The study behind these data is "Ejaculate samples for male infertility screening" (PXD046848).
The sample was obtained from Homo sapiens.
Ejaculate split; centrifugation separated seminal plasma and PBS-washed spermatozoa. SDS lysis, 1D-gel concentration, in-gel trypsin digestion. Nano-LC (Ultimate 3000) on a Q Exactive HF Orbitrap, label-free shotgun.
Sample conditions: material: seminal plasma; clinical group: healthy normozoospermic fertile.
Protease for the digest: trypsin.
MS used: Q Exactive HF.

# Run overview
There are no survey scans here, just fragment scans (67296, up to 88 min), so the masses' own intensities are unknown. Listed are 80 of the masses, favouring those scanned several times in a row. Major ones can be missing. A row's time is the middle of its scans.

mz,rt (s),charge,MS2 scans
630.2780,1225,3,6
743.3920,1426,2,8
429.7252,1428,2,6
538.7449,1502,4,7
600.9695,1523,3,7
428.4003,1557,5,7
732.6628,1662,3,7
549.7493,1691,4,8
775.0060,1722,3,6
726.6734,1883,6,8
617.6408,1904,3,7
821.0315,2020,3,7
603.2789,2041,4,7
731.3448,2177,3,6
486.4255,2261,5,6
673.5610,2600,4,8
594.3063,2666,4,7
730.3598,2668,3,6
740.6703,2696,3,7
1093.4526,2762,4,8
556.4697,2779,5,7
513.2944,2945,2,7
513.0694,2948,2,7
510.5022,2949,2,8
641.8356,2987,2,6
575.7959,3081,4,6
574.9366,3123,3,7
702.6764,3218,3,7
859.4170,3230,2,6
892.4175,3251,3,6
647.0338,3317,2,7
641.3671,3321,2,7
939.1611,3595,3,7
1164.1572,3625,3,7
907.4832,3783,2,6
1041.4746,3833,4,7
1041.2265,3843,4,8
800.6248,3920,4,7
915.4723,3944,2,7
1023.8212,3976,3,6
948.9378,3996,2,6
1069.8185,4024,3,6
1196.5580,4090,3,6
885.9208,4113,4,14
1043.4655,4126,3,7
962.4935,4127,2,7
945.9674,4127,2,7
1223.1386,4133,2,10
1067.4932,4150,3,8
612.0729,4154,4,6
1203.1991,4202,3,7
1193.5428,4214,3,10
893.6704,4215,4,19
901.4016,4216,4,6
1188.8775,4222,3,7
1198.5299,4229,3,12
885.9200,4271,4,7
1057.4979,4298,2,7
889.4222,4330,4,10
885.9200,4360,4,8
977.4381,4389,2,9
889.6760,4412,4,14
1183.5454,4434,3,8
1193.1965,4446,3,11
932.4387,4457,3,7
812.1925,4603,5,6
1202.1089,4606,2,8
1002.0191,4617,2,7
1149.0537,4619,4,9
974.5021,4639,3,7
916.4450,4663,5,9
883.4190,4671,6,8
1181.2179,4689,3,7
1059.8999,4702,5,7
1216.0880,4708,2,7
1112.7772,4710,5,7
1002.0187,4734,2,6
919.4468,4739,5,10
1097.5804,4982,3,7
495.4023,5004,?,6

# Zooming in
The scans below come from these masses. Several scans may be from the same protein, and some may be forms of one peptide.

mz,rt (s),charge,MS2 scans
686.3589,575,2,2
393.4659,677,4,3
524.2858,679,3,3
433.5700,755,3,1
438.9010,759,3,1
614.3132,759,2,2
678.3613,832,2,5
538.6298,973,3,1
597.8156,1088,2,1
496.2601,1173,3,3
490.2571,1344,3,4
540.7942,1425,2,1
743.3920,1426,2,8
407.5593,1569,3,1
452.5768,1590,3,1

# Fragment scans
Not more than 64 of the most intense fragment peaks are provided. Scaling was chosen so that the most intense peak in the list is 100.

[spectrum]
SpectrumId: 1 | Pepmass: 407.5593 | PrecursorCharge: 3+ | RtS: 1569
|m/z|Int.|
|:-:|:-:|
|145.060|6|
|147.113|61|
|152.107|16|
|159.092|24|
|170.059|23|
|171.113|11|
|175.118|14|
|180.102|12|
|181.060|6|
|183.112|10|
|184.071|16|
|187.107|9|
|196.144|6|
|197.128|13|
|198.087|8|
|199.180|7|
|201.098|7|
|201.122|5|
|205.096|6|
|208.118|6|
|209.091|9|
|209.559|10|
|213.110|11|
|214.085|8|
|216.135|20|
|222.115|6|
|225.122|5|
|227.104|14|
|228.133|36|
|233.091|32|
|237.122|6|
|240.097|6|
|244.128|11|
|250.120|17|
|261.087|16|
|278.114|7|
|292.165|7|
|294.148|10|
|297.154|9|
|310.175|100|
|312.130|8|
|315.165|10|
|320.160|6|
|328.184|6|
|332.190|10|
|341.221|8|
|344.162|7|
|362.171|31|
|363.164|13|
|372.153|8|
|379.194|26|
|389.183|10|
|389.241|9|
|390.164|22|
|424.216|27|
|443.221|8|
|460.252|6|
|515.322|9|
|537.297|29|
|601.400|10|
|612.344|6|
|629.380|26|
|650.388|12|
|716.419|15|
Peaks accounted for:
* 147.113 = y1
* 310.175 = y2
* 424.216 = y3
* 537.297 = y4
* 650.388 = y5
* 171.113 = b2
* 228.133 = b3
* 315.165 = b4
* 443.221 = b5
* 292.165 = y2-H2O
* 297.154 = b4-H2O
Peptide call: LGGSQQLLNYK, probability 0.99
From: Semenogelin-2 (SEMG2, Q02383)

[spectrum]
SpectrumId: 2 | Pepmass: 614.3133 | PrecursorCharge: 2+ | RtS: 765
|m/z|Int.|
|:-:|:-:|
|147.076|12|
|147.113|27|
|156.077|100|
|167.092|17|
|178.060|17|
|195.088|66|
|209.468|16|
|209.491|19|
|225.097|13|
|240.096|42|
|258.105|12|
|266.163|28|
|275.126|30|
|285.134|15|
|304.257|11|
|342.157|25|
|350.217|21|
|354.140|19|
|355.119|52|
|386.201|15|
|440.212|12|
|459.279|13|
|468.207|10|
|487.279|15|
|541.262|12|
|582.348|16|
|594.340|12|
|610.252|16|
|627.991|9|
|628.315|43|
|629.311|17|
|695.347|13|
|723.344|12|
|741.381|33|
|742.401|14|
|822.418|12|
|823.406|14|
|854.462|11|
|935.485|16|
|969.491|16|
Peaks accounted for:
* 156.077 = y1
* 195.088 = b2
* 342.157 = b3
* 610.252 = b5
* 723.344 = b6
* 822.418 = b7
* 935.485 = b8
* 275.126 = y2-H2O
* 487.279 = y4-H2O
* 167.092 = a2
* 695.347 = a6
* 350.217 = internal-VIH
Peptide call: GHFHMIVIHH, probability 0.99
From: Semenogelin-2 (SEMG2, Q02383)

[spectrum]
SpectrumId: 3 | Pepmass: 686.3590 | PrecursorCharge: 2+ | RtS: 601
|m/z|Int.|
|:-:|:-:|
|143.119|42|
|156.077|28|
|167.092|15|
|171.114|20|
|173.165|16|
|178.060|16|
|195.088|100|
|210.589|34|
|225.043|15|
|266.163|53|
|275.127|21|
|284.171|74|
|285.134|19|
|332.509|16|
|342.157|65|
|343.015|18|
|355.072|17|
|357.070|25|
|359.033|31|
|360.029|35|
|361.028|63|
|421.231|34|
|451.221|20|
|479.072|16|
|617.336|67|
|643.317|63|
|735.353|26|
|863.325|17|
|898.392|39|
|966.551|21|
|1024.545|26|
Peaks accounted for:
* 284.171 = y2
* 421.231 = y3
* 195.088 = b2
* 342.157 = b3
* 266.163 = y2-H2O
* 1024.545 = b9-CH4SO
* 167.092 = a2
Peptide call: GHFHM[Oxidation]IVIHHK, probability 0.90
From: Semenogelin-2 (SEMG2, Q02383)

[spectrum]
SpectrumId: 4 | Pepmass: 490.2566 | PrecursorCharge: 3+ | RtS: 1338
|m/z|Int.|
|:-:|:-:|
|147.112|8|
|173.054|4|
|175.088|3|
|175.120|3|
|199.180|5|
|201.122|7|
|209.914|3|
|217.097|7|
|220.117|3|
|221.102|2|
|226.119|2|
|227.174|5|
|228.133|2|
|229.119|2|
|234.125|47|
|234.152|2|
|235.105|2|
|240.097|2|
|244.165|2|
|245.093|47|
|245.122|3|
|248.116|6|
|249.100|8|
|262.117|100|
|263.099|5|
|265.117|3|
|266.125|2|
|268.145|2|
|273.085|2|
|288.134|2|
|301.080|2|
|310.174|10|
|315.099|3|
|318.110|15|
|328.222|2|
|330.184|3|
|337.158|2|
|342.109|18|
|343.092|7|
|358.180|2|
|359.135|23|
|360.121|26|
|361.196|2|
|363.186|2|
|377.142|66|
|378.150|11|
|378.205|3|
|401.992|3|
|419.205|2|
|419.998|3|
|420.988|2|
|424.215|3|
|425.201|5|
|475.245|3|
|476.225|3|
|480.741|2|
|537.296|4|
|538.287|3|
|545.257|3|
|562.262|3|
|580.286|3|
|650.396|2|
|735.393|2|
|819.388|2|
Against scan 1, the neutral mass is about 248.09 Da heavier. Shared peaks include scan 1's y1, y2, y3, y4 and y5. Moved by the same mass: that scan's b2 to 419.205 (b4 here), b3 to 476.225 (b5 here).
Peaks accounted for:
* 147.112 = y1
* 310.174 = y2
* 424.215 = y3
* 537.296 = y4
* 650.396 = y5
* 249.100 = b2
* 419.205 = b4
* 476.225 = b5
* 819.388 = b8
* 580.286 = b11^2
* 545.257 = b6-H2O
* 337.158 = b7-H2O^2
* 221.102 = a2
Peptide call: [Gln->pyro-Glu]-QHLGGSQQLLNYK, probability 0.90
From: Semenogelin-2 (SEMG2, Q02383)

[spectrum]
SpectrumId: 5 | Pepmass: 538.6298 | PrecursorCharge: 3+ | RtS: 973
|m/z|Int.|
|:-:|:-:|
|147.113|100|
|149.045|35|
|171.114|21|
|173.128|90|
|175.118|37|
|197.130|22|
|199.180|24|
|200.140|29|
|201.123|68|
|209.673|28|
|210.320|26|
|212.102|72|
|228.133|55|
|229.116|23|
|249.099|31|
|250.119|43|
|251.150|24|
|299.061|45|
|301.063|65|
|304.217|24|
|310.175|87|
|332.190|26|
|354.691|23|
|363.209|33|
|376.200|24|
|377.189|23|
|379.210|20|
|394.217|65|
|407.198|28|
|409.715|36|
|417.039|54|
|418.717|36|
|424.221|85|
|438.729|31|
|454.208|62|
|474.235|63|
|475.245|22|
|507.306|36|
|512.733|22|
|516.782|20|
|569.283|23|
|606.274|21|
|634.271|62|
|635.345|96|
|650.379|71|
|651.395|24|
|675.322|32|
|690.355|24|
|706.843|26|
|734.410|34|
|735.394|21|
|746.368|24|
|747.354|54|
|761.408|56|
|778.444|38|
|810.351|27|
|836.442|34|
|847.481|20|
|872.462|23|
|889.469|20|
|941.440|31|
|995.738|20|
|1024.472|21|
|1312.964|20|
Compared with scan 1, the neutral mass is about 393.21 Da heavier. Recurring here: scan 1's y1, y2, y3 and y5. Moved by the same mass: scan 1's b5 to 836.442 (b8 here).
Peaks accounted for:
* 147.113 = y1
* 310.175 = y2
* 424.221 = y3
* 650.379 = y5
* 778.444 = y6
* 394.217 = b3
* 507.306 = b4
* 354.691 = b7^2
* 836.442 = b8
* 418.717 = b8^2
* 407.198 = y3-NH3
* 761.408 = y6-NH3
* 889.469 = y7-NH3
* 516.782 = y9-H2O^2
* 377.189 = b3-NH3
* 690.355 = b7-H2O
* 409.715 = b8-H2O^2
* 474.235 = b9-NH3^2
* 228.133 = internal-LGG
* 379.210 = internal-QHL
Peptide call: KQHLGGSQQLLNYK, probability 0.99
From: Semenogelin-2 (SEMG2, Q02383)

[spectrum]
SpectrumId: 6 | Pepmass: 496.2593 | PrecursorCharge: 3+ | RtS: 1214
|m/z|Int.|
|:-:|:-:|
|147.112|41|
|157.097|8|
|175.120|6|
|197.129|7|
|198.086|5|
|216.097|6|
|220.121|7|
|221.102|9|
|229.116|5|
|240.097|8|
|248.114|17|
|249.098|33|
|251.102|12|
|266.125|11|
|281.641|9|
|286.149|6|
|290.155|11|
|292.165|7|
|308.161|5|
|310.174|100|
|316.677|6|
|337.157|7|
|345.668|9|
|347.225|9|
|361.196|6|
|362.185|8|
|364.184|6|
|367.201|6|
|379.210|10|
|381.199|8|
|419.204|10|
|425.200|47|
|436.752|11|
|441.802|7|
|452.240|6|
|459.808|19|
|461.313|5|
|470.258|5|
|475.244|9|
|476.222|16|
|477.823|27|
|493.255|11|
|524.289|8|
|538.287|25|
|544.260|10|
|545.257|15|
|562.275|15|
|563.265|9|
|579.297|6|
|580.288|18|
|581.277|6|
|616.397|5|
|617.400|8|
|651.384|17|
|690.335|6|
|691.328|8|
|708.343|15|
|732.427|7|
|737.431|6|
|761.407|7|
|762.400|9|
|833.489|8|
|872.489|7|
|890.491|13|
Peaks accounted for:
* 147.112 = y1
* 310.174 = y2
* 425.200 = y3
* 538.287 = y4
* 651.384 = y5
* 266.125 = b2
* 379.210 = b3
* 493.255 = b5
* 580.288 = b6
* 708.343 = b7
* 475.244 = b9^2
* 292.165 = y2-H2O
* 762.400 = y6-NH3
* 248.114 = b2-H2O
* 249.098 = b2-NH3
* 361.196 = b3-H2O
* 362.185 = b3-NH3
* 419.204 = b4-NH3
* 476.222 = b5-NH3
* 562.275 = b6-H2O
* 563.265 = b6-NH3
* 281.641 = b6-H2O^2
* 690.335 = b7-H2O
* 691.328 = b7-NH3
* 345.668 = b7-H2O^2
* 198.086 = internal-SQ-H2O
* 216.097 = internal-SQ
* 470.258 = internal-QLLN[Deamidated]
Peptide call: QHLGGSQQLLN[Deamidated]YK, probability 0.99
From: Semenogelin-2 (SEMG2, Q02383)

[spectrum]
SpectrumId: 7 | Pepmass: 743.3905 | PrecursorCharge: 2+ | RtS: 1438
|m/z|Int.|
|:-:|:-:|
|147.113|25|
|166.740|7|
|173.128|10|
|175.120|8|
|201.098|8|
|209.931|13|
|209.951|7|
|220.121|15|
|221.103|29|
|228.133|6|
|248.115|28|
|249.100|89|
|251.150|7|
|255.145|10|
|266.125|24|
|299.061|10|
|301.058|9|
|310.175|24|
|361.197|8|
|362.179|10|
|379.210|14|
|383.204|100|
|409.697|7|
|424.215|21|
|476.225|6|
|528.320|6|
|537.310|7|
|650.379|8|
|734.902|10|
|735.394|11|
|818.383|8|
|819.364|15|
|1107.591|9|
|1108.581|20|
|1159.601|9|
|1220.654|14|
Compared with scan 6, this peptide measures about 0.99 Da lighter. Recurring here: scan 6's b2, b3, y1 and y2. Shifted by that mass: scan 6's y3 to 424.215, y4 to 537.310, y5 to 650.379.
Peaks accounted for:
* 147.113 = y1
* 310.175 = y2
* 424.215 = y3
* 537.310 = y4
* 650.379 = y5
* 1107.591 = y10
* 1220.654 = y11
* 266.125 = b2
* 379.210 = b3
* 248.115 = b2-H2O
* 249.100 = b2-NH3
* 361.197 = b3-H2O
* 362.179 = b3-NH3
* 476.225 = b5-NH3
* 818.383 = b8-H2O
* 819.364 = b8-NH3
* 409.697 = b8-H2O^2
* 1159.601 = b11-NH3
* 228.133 = internal-LN
* 251.150 = internal-HL
Peptide call: QHLGGSQQLLNYK, probability 0.90
From: Semenogelin-2 (SEMG2, Q02383)

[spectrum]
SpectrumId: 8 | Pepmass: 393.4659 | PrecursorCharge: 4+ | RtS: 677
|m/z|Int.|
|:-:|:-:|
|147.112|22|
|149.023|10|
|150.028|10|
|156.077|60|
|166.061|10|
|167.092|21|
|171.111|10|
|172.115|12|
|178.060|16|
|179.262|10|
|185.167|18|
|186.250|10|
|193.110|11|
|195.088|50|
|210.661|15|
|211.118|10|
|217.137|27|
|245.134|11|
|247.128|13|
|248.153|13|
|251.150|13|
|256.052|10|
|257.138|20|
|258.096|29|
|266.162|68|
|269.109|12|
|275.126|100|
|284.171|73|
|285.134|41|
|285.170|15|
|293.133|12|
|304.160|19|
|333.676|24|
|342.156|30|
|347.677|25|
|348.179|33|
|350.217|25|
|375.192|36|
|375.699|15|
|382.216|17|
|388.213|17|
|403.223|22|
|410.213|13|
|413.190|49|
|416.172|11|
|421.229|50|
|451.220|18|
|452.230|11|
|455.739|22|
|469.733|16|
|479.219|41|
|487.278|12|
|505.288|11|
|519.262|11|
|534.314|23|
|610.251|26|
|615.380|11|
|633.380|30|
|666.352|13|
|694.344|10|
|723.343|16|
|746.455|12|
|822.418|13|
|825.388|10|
Peaks accounted for:
* 147.112 = y1
* 284.171 = y2
* 421.229 = y3
* 211.118 = y3^2
* 534.314 = y4
* 633.380 = y5
* 746.455 = y6
* 410.213 = b4
* 694.344 = b6
* 347.677 = b6^2
* 825.388 = b7
* 413.190 = b7^2
* 469.733 = b8^2
* 519.262 = b9^2
* 266.162 = y2-H2O
* 382.216 = a4
* 342.156 = internal-GHF
* 350.217 = internal-VIH
* 416.172 = internal-FHM
* 487.278 = internal-VIHH
Peptide call: SKGHFHMIVIHHK, probability 0.99
From: Semenogelin-2 (SEMG2, Q02383)

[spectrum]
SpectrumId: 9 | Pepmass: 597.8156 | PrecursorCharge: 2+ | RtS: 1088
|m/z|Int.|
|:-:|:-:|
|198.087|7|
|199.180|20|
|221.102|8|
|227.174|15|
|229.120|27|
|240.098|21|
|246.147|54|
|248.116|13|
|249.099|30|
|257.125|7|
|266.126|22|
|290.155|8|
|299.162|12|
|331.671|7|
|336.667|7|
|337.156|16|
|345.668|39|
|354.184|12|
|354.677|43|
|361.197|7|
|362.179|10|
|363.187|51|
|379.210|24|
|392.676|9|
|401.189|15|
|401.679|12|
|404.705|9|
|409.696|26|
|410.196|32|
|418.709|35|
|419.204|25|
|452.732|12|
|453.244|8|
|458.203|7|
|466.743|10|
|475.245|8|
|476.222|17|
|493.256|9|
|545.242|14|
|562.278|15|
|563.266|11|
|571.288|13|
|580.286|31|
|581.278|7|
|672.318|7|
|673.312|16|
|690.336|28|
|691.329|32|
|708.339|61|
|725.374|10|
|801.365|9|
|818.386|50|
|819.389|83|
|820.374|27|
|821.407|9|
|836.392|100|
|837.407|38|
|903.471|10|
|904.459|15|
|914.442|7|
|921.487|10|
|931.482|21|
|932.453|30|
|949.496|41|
Relative to scan 6, this peptide measures about 292.14 Da lighter. The peaks in common include that scan's b2, b3, b5, b6, b7 and b9^2. Shifted by that mass: that scan's y4 to 246.147 (y2 here).
Peaks accounted for:
* 246.147 = y2
* 266.126 = b2
* 379.210 = b3
* 493.256 = b5
* 580.286 = b6
* 708.339 = b7
* 354.677 = b7^2
* 836.392 = b8
* 418.709 = b8^2
* 949.496 = b9
* 475.245 = b9^2
* 229.120 = y2-NH3
* 248.116 = b2-H2O
* 249.099 = b2-NH3
* 361.197 = b3-H2O
* 362.179 = b3-NH3
* 419.204 = b4-NH3
* 476.222 = b5-NH3
* 562.278 = b6-H2O
* 563.266 = b6-NH3
* 690.336 = b7-H2O
* 691.329 = b7-NH3
* 345.668 = b7-H2O^2
* 818.386 = b8-H2O
* 819.389 = b8-NH3
* 409.696 = b8-H2O^2
* 410.196 = b8-NH3^2
* 931.482 = b9-H2O
* 932.453 = b9-NH3
* 199.180 = internal-LL-CO
* 227.174 = internal-LL
* 257.125 = internal-QQ
Peptide call: QHLGGSQQLLN, probability 0.99
From: Semenogelin-2 (SEMG2, Q02383)

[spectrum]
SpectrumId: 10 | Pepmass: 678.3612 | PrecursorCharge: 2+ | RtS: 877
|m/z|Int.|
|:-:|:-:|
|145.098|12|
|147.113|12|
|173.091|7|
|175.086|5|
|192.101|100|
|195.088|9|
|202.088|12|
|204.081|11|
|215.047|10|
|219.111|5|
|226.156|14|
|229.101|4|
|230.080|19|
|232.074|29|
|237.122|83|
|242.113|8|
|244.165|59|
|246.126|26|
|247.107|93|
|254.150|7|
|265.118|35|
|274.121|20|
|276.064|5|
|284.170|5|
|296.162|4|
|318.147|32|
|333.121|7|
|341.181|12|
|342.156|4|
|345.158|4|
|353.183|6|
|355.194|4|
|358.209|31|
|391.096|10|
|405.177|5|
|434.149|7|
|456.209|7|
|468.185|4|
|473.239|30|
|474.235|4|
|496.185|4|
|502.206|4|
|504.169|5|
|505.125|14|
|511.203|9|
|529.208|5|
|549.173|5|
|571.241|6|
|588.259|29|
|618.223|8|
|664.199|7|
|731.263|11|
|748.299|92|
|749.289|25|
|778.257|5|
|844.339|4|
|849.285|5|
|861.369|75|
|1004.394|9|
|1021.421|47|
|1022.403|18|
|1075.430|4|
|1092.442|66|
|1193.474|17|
Relative to scan 3, the neutral mass is about 16.00 Da lighter. Recurring here: scan 3's b2, b3 and y2.
Peaks accounted for:
* 147.113 = y1
* 284.170 = y2
* 195.088 = b2
* 342.156 = b3
Peptide call: GHFHMIVIHHK, probability 0.90
From: Semenogelin-2 (SEMG2, Q02383)
Looks chimeric with: YTAC[Carbamidomethyl]LC[Carbamidomethyl]DDNPK/2 at m/z 678.78, with y2 244.165, b2 265.118, y3 358.209, y4 473.239, b4 496.185, y5 588.259, y9 1092.442

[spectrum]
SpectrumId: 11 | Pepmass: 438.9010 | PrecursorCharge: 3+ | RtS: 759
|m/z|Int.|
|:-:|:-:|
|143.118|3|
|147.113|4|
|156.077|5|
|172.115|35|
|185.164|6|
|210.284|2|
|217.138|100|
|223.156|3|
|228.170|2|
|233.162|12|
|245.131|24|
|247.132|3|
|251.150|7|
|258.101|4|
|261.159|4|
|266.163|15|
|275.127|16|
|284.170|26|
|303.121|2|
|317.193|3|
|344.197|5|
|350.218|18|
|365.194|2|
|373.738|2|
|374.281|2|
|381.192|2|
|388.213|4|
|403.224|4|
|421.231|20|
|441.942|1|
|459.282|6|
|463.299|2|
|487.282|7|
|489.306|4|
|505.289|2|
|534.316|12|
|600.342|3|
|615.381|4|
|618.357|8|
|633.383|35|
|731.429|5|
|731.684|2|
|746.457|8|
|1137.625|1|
Against scan 8, this peptide measures about 256.15 Da lighter. Recurring here: that scan's y1, y2, y3, y4, y5 and y6.
Peaks accounted for:
* 147.113 = y1
* 284.170 = y2
* 421.231 = y3
* 534.316 = y4
* 633.383 = y5
* 317.193 = y5^2
* 746.457 = y6
* 373.738 = y6^2
* 266.163 = y2-H2O
* 350.218 = internal-VIH
* 463.299 = internal-IVIH
Peptide call: HFHM[Oxidation]IVIHHK, probability 0.95
From: Semenogelin-2 (SEMG2, Q02383)

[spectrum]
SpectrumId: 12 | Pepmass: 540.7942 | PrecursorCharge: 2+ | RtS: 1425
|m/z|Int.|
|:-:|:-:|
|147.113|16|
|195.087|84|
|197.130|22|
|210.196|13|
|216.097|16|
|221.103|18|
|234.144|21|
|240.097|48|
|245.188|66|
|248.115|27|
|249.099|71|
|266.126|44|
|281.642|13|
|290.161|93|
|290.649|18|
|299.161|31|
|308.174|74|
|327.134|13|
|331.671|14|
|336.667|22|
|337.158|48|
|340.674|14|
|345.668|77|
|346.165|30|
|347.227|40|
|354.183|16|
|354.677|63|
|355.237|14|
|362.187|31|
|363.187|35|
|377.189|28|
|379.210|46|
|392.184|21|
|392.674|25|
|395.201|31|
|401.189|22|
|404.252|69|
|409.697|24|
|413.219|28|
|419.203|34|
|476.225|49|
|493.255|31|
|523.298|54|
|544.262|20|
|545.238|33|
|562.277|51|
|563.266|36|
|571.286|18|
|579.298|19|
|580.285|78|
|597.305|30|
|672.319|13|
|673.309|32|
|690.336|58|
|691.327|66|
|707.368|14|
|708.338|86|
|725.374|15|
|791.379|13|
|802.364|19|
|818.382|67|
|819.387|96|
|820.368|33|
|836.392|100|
Compared with scan 9, this peptide measures about 114.04 Da lighter. Recurring here: that scan's b2, b3, b5, b6, b7, b7^2 and b8.
Peaks accounted for:
* 245.188 = y2
* 266.126 = b2
* 379.210 = b3
* 493.255 = b5
* 580.285 = b6
* 290.649 = b6^2
* 708.338 = b7
* 354.677 = b7^2
* 836.392 = b8
* 355.237 = y3-H2O
* 248.115 = b2-H2O
* 249.099 = b2-NH3
* 362.187 = b3-NH3
* 419.203 = b4-NH3
* 476.225 = b5-NH3
* 562.277 = b6-H2O
* 563.266 = b6-NH3
* 281.642 = b6-H2O^2
* 690.336 = b7-H2O
* 691.327 = b7-NH3
* 345.668 = b7-H2O^2
* 346.165 = b7-NH3^2
* 818.382 = b8-H2O
* 819.387 = b8-NH3
* 409.697 = b8-H2O^2
* 216.097 = internal-SQ
* 308.174 = internal-HLG
Peptide call: QHLGGSQQLL, probability 0.99
From: Semenogelin-2 (SEMG2, Q02383)

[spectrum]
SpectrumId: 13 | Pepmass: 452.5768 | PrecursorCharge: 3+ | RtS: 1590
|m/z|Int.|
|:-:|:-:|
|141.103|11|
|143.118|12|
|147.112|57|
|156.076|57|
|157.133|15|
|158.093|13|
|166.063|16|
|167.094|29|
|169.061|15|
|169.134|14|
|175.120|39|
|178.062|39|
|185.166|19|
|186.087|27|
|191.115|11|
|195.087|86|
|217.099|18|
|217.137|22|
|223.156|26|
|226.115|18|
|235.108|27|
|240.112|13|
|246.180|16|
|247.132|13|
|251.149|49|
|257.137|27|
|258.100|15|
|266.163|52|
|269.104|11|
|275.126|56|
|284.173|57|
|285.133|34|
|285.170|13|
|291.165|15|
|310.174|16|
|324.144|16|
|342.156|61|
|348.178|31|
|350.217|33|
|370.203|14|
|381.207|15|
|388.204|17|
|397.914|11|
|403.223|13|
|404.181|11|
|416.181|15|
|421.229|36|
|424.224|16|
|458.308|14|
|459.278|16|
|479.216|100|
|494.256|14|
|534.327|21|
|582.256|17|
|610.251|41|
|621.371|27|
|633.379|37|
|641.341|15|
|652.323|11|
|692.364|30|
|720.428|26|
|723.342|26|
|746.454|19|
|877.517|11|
The same neutral mass as scan 10, in a different charge state, but 12 min later. Recurring here: scan 10's b2, b3, y1 and y2.
Peaks accounted for:
* 147.112 = y1
* 284.173 = y2
* 421.229 = y3
* 633.379 = y5
* 746.454 = y6
* 877.517 = y7
* 195.087 = b2
* 342.156 = b3
* 479.216 = b4
* 240.112 = b4^2
* 610.251 = b5
* 723.342 = b6
* 266.163 = y2-H2O
* 641.341 = y10-NH3^2
* 324.144 = b3-H2O
* 167.094 = a2
* 582.256 = a5
* 350.217 = internal-VIH
Peptide call: GHFHMIVIHHK, probability 0.99
From: Semenogelin-2 (SEMG2, Q02383)

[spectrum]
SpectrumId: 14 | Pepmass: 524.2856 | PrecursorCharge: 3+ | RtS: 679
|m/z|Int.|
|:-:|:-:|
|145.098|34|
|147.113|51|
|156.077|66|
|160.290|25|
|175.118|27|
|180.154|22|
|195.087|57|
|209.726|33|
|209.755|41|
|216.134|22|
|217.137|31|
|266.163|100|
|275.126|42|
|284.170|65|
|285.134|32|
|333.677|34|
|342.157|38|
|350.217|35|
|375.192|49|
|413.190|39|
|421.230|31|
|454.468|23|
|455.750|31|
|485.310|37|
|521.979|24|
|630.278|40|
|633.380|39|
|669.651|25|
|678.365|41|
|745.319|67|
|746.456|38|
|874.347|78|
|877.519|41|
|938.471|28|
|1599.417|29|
The same neutral mass as scan 8, in a different charge state and at about the same time. Shared peaks include scan 8's b7^2, y1, y2, y3, y5 and y6.
Peaks accounted for:
* 147.113 = y1
* 284.170 = y2
* 421.230 = y3
* 633.380 = y5
* 746.456 = y6
* 877.519 = y7
* 678.365 = y11^2
* 216.134 = b2
* 413.190 = b7^2
* 938.471 = b8
* 266.163 = y2-H2O
* 342.157 = internal-GHF
* 350.217 = internal-VIH
Peptide call: SKGHFHMIVIHHK, probability 0.99
From: Semenogelin-2 (SEMG2, Q02383)

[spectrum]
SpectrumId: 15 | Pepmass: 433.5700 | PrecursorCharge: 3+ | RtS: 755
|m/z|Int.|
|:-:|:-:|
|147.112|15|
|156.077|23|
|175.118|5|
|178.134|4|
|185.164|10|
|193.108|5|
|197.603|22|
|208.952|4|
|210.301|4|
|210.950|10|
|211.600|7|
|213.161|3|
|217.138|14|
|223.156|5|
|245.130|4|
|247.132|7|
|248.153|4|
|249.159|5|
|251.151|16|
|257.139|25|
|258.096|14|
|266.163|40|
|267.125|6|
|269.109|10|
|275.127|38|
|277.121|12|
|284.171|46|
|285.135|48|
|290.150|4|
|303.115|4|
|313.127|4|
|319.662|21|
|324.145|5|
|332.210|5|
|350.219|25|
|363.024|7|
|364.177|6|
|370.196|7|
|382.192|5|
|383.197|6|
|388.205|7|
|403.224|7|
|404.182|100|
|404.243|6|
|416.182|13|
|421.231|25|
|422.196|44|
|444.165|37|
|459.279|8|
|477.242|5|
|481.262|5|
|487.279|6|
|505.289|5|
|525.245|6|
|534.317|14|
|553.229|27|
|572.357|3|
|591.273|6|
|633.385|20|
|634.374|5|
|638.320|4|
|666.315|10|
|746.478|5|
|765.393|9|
Relative to scan 11, this peptide measures about 15.99 Da lighter. Recurring here: that scan's y1, y2, y3, y4 and y5.
Peaks accounted for:
* 147.112 = y1
* 284.171 = y2
* 421.231 = y3
* 534.317 = y4
* 633.385 = y5
* 746.478 = y6
* 285.135 = b2
* 422.196 = b3
* 211.600 = b3^2
* 553.229 = b4
* 277.121 = b4^2
* 666.315 = b5
* 765.393 = b6
* 383.197 = b6^2
* 266.163 = y2-H2O
* 403.224 = y3-H2O
* 267.125 = b2-H2O
* 404.182 = b3-H2O
* 257.139 = a2
* 638.320 = a5
* 185.164 = internal-IV-CO
* 213.161 = internal-IV
* 217.138 = internal-MI-CO
* 223.156 = internal-IH-CO
* 245.130 = internal-MI
* 247.132 = internal-HH-CO
* 251.151 = internal-IH
* 269.109 = internal-HM
* 275.127 = internal-HH
* 350.219 = internal-VIH
* 382.192 = internal-HMI
* 481.262 = internal-HMIV
* 487.279 = internal-VIHH
Peptide call: HFHMIVIHHK, probability 0.99
From: Semenogelin-2 (SEMG2, Q02383)

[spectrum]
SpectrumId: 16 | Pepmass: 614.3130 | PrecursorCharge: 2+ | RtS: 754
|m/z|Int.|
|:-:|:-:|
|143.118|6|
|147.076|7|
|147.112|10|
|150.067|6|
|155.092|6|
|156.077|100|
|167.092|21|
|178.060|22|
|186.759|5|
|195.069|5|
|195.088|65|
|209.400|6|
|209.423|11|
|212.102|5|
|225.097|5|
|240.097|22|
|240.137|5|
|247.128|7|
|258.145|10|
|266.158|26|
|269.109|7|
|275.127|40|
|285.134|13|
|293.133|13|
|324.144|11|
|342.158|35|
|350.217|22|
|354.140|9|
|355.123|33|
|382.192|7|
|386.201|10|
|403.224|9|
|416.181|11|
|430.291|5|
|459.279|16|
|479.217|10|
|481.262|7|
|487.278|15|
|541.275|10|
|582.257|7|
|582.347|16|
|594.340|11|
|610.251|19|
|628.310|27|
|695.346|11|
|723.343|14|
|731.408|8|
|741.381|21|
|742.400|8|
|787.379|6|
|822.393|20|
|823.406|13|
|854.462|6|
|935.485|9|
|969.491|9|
Same precursor as scan 2 and at about the same time. Shared peaks include scan 2's b2, b3, b5, b6, b8 and y1.
Peaks accounted for:
* 156.077 = y1
* 293.133 = y2
* 195.088 = b2
* 342.158 = b3
* 479.217 = b4
* 610.251 = b5
* 723.343 = b6
* 822.393 = b7
* 935.485 = b8
* 275.127 = y2-H2O
* 487.278 = y4-H2O
* 324.144 = b3-H2O
* 167.092 = a2
* 582.257 = a5
* 695.346 = a6
* 350.217 = internal-VIH
* 382.192 = internal-HMI
* 481.262 = internal-HMIV
Peptide call: GHFHMIVIHH, probability 0.99
From: Semenogelin-2 (SEMG2, Q02383)

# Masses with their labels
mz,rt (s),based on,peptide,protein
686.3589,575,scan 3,GHFHM[Oxidation]IVIHHK,SEMG2
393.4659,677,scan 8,SKGHFHMIVIHHK,SEMG2
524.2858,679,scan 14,SKGHFHMIVIHHK,SEMG2
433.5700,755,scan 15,HFHMIVIHHK,SEMG2
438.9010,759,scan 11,HFHM[Oxidation]IVIHHK,SEMG2
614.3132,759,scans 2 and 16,GHFHMIVIHH,SEMG2
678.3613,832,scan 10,GHFHMIVIHHK,SEMG2
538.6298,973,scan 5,KQHLGGSQQLLNYK,SEMG2
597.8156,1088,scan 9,QHLGGSQQLLN,SEMG2
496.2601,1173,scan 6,QHLGGSQQLLN[Deamidated]YK,SEMG2
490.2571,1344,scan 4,[Gln->pyro-Glu]-QHLGGSQQLLNYK,SEMG2
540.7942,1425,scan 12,QHLGGSQQLL,SEMG2
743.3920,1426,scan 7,QHLGGSQQLLNYK,SEMG2
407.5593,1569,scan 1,LGGSQQLLNYK,SEMG2
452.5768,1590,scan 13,GHFHMIVIHHK,SEMG2

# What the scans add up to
- Scans 1, 2, 3, 4, 5, 6, 7, 8, 9, 10, 11, 12, 13, 14, 15 and 16: 9 peptides of Semenogelin-2 (SEMG2, Q02383). These scans cover residues 97-110 and 119-131 of its 582 residues.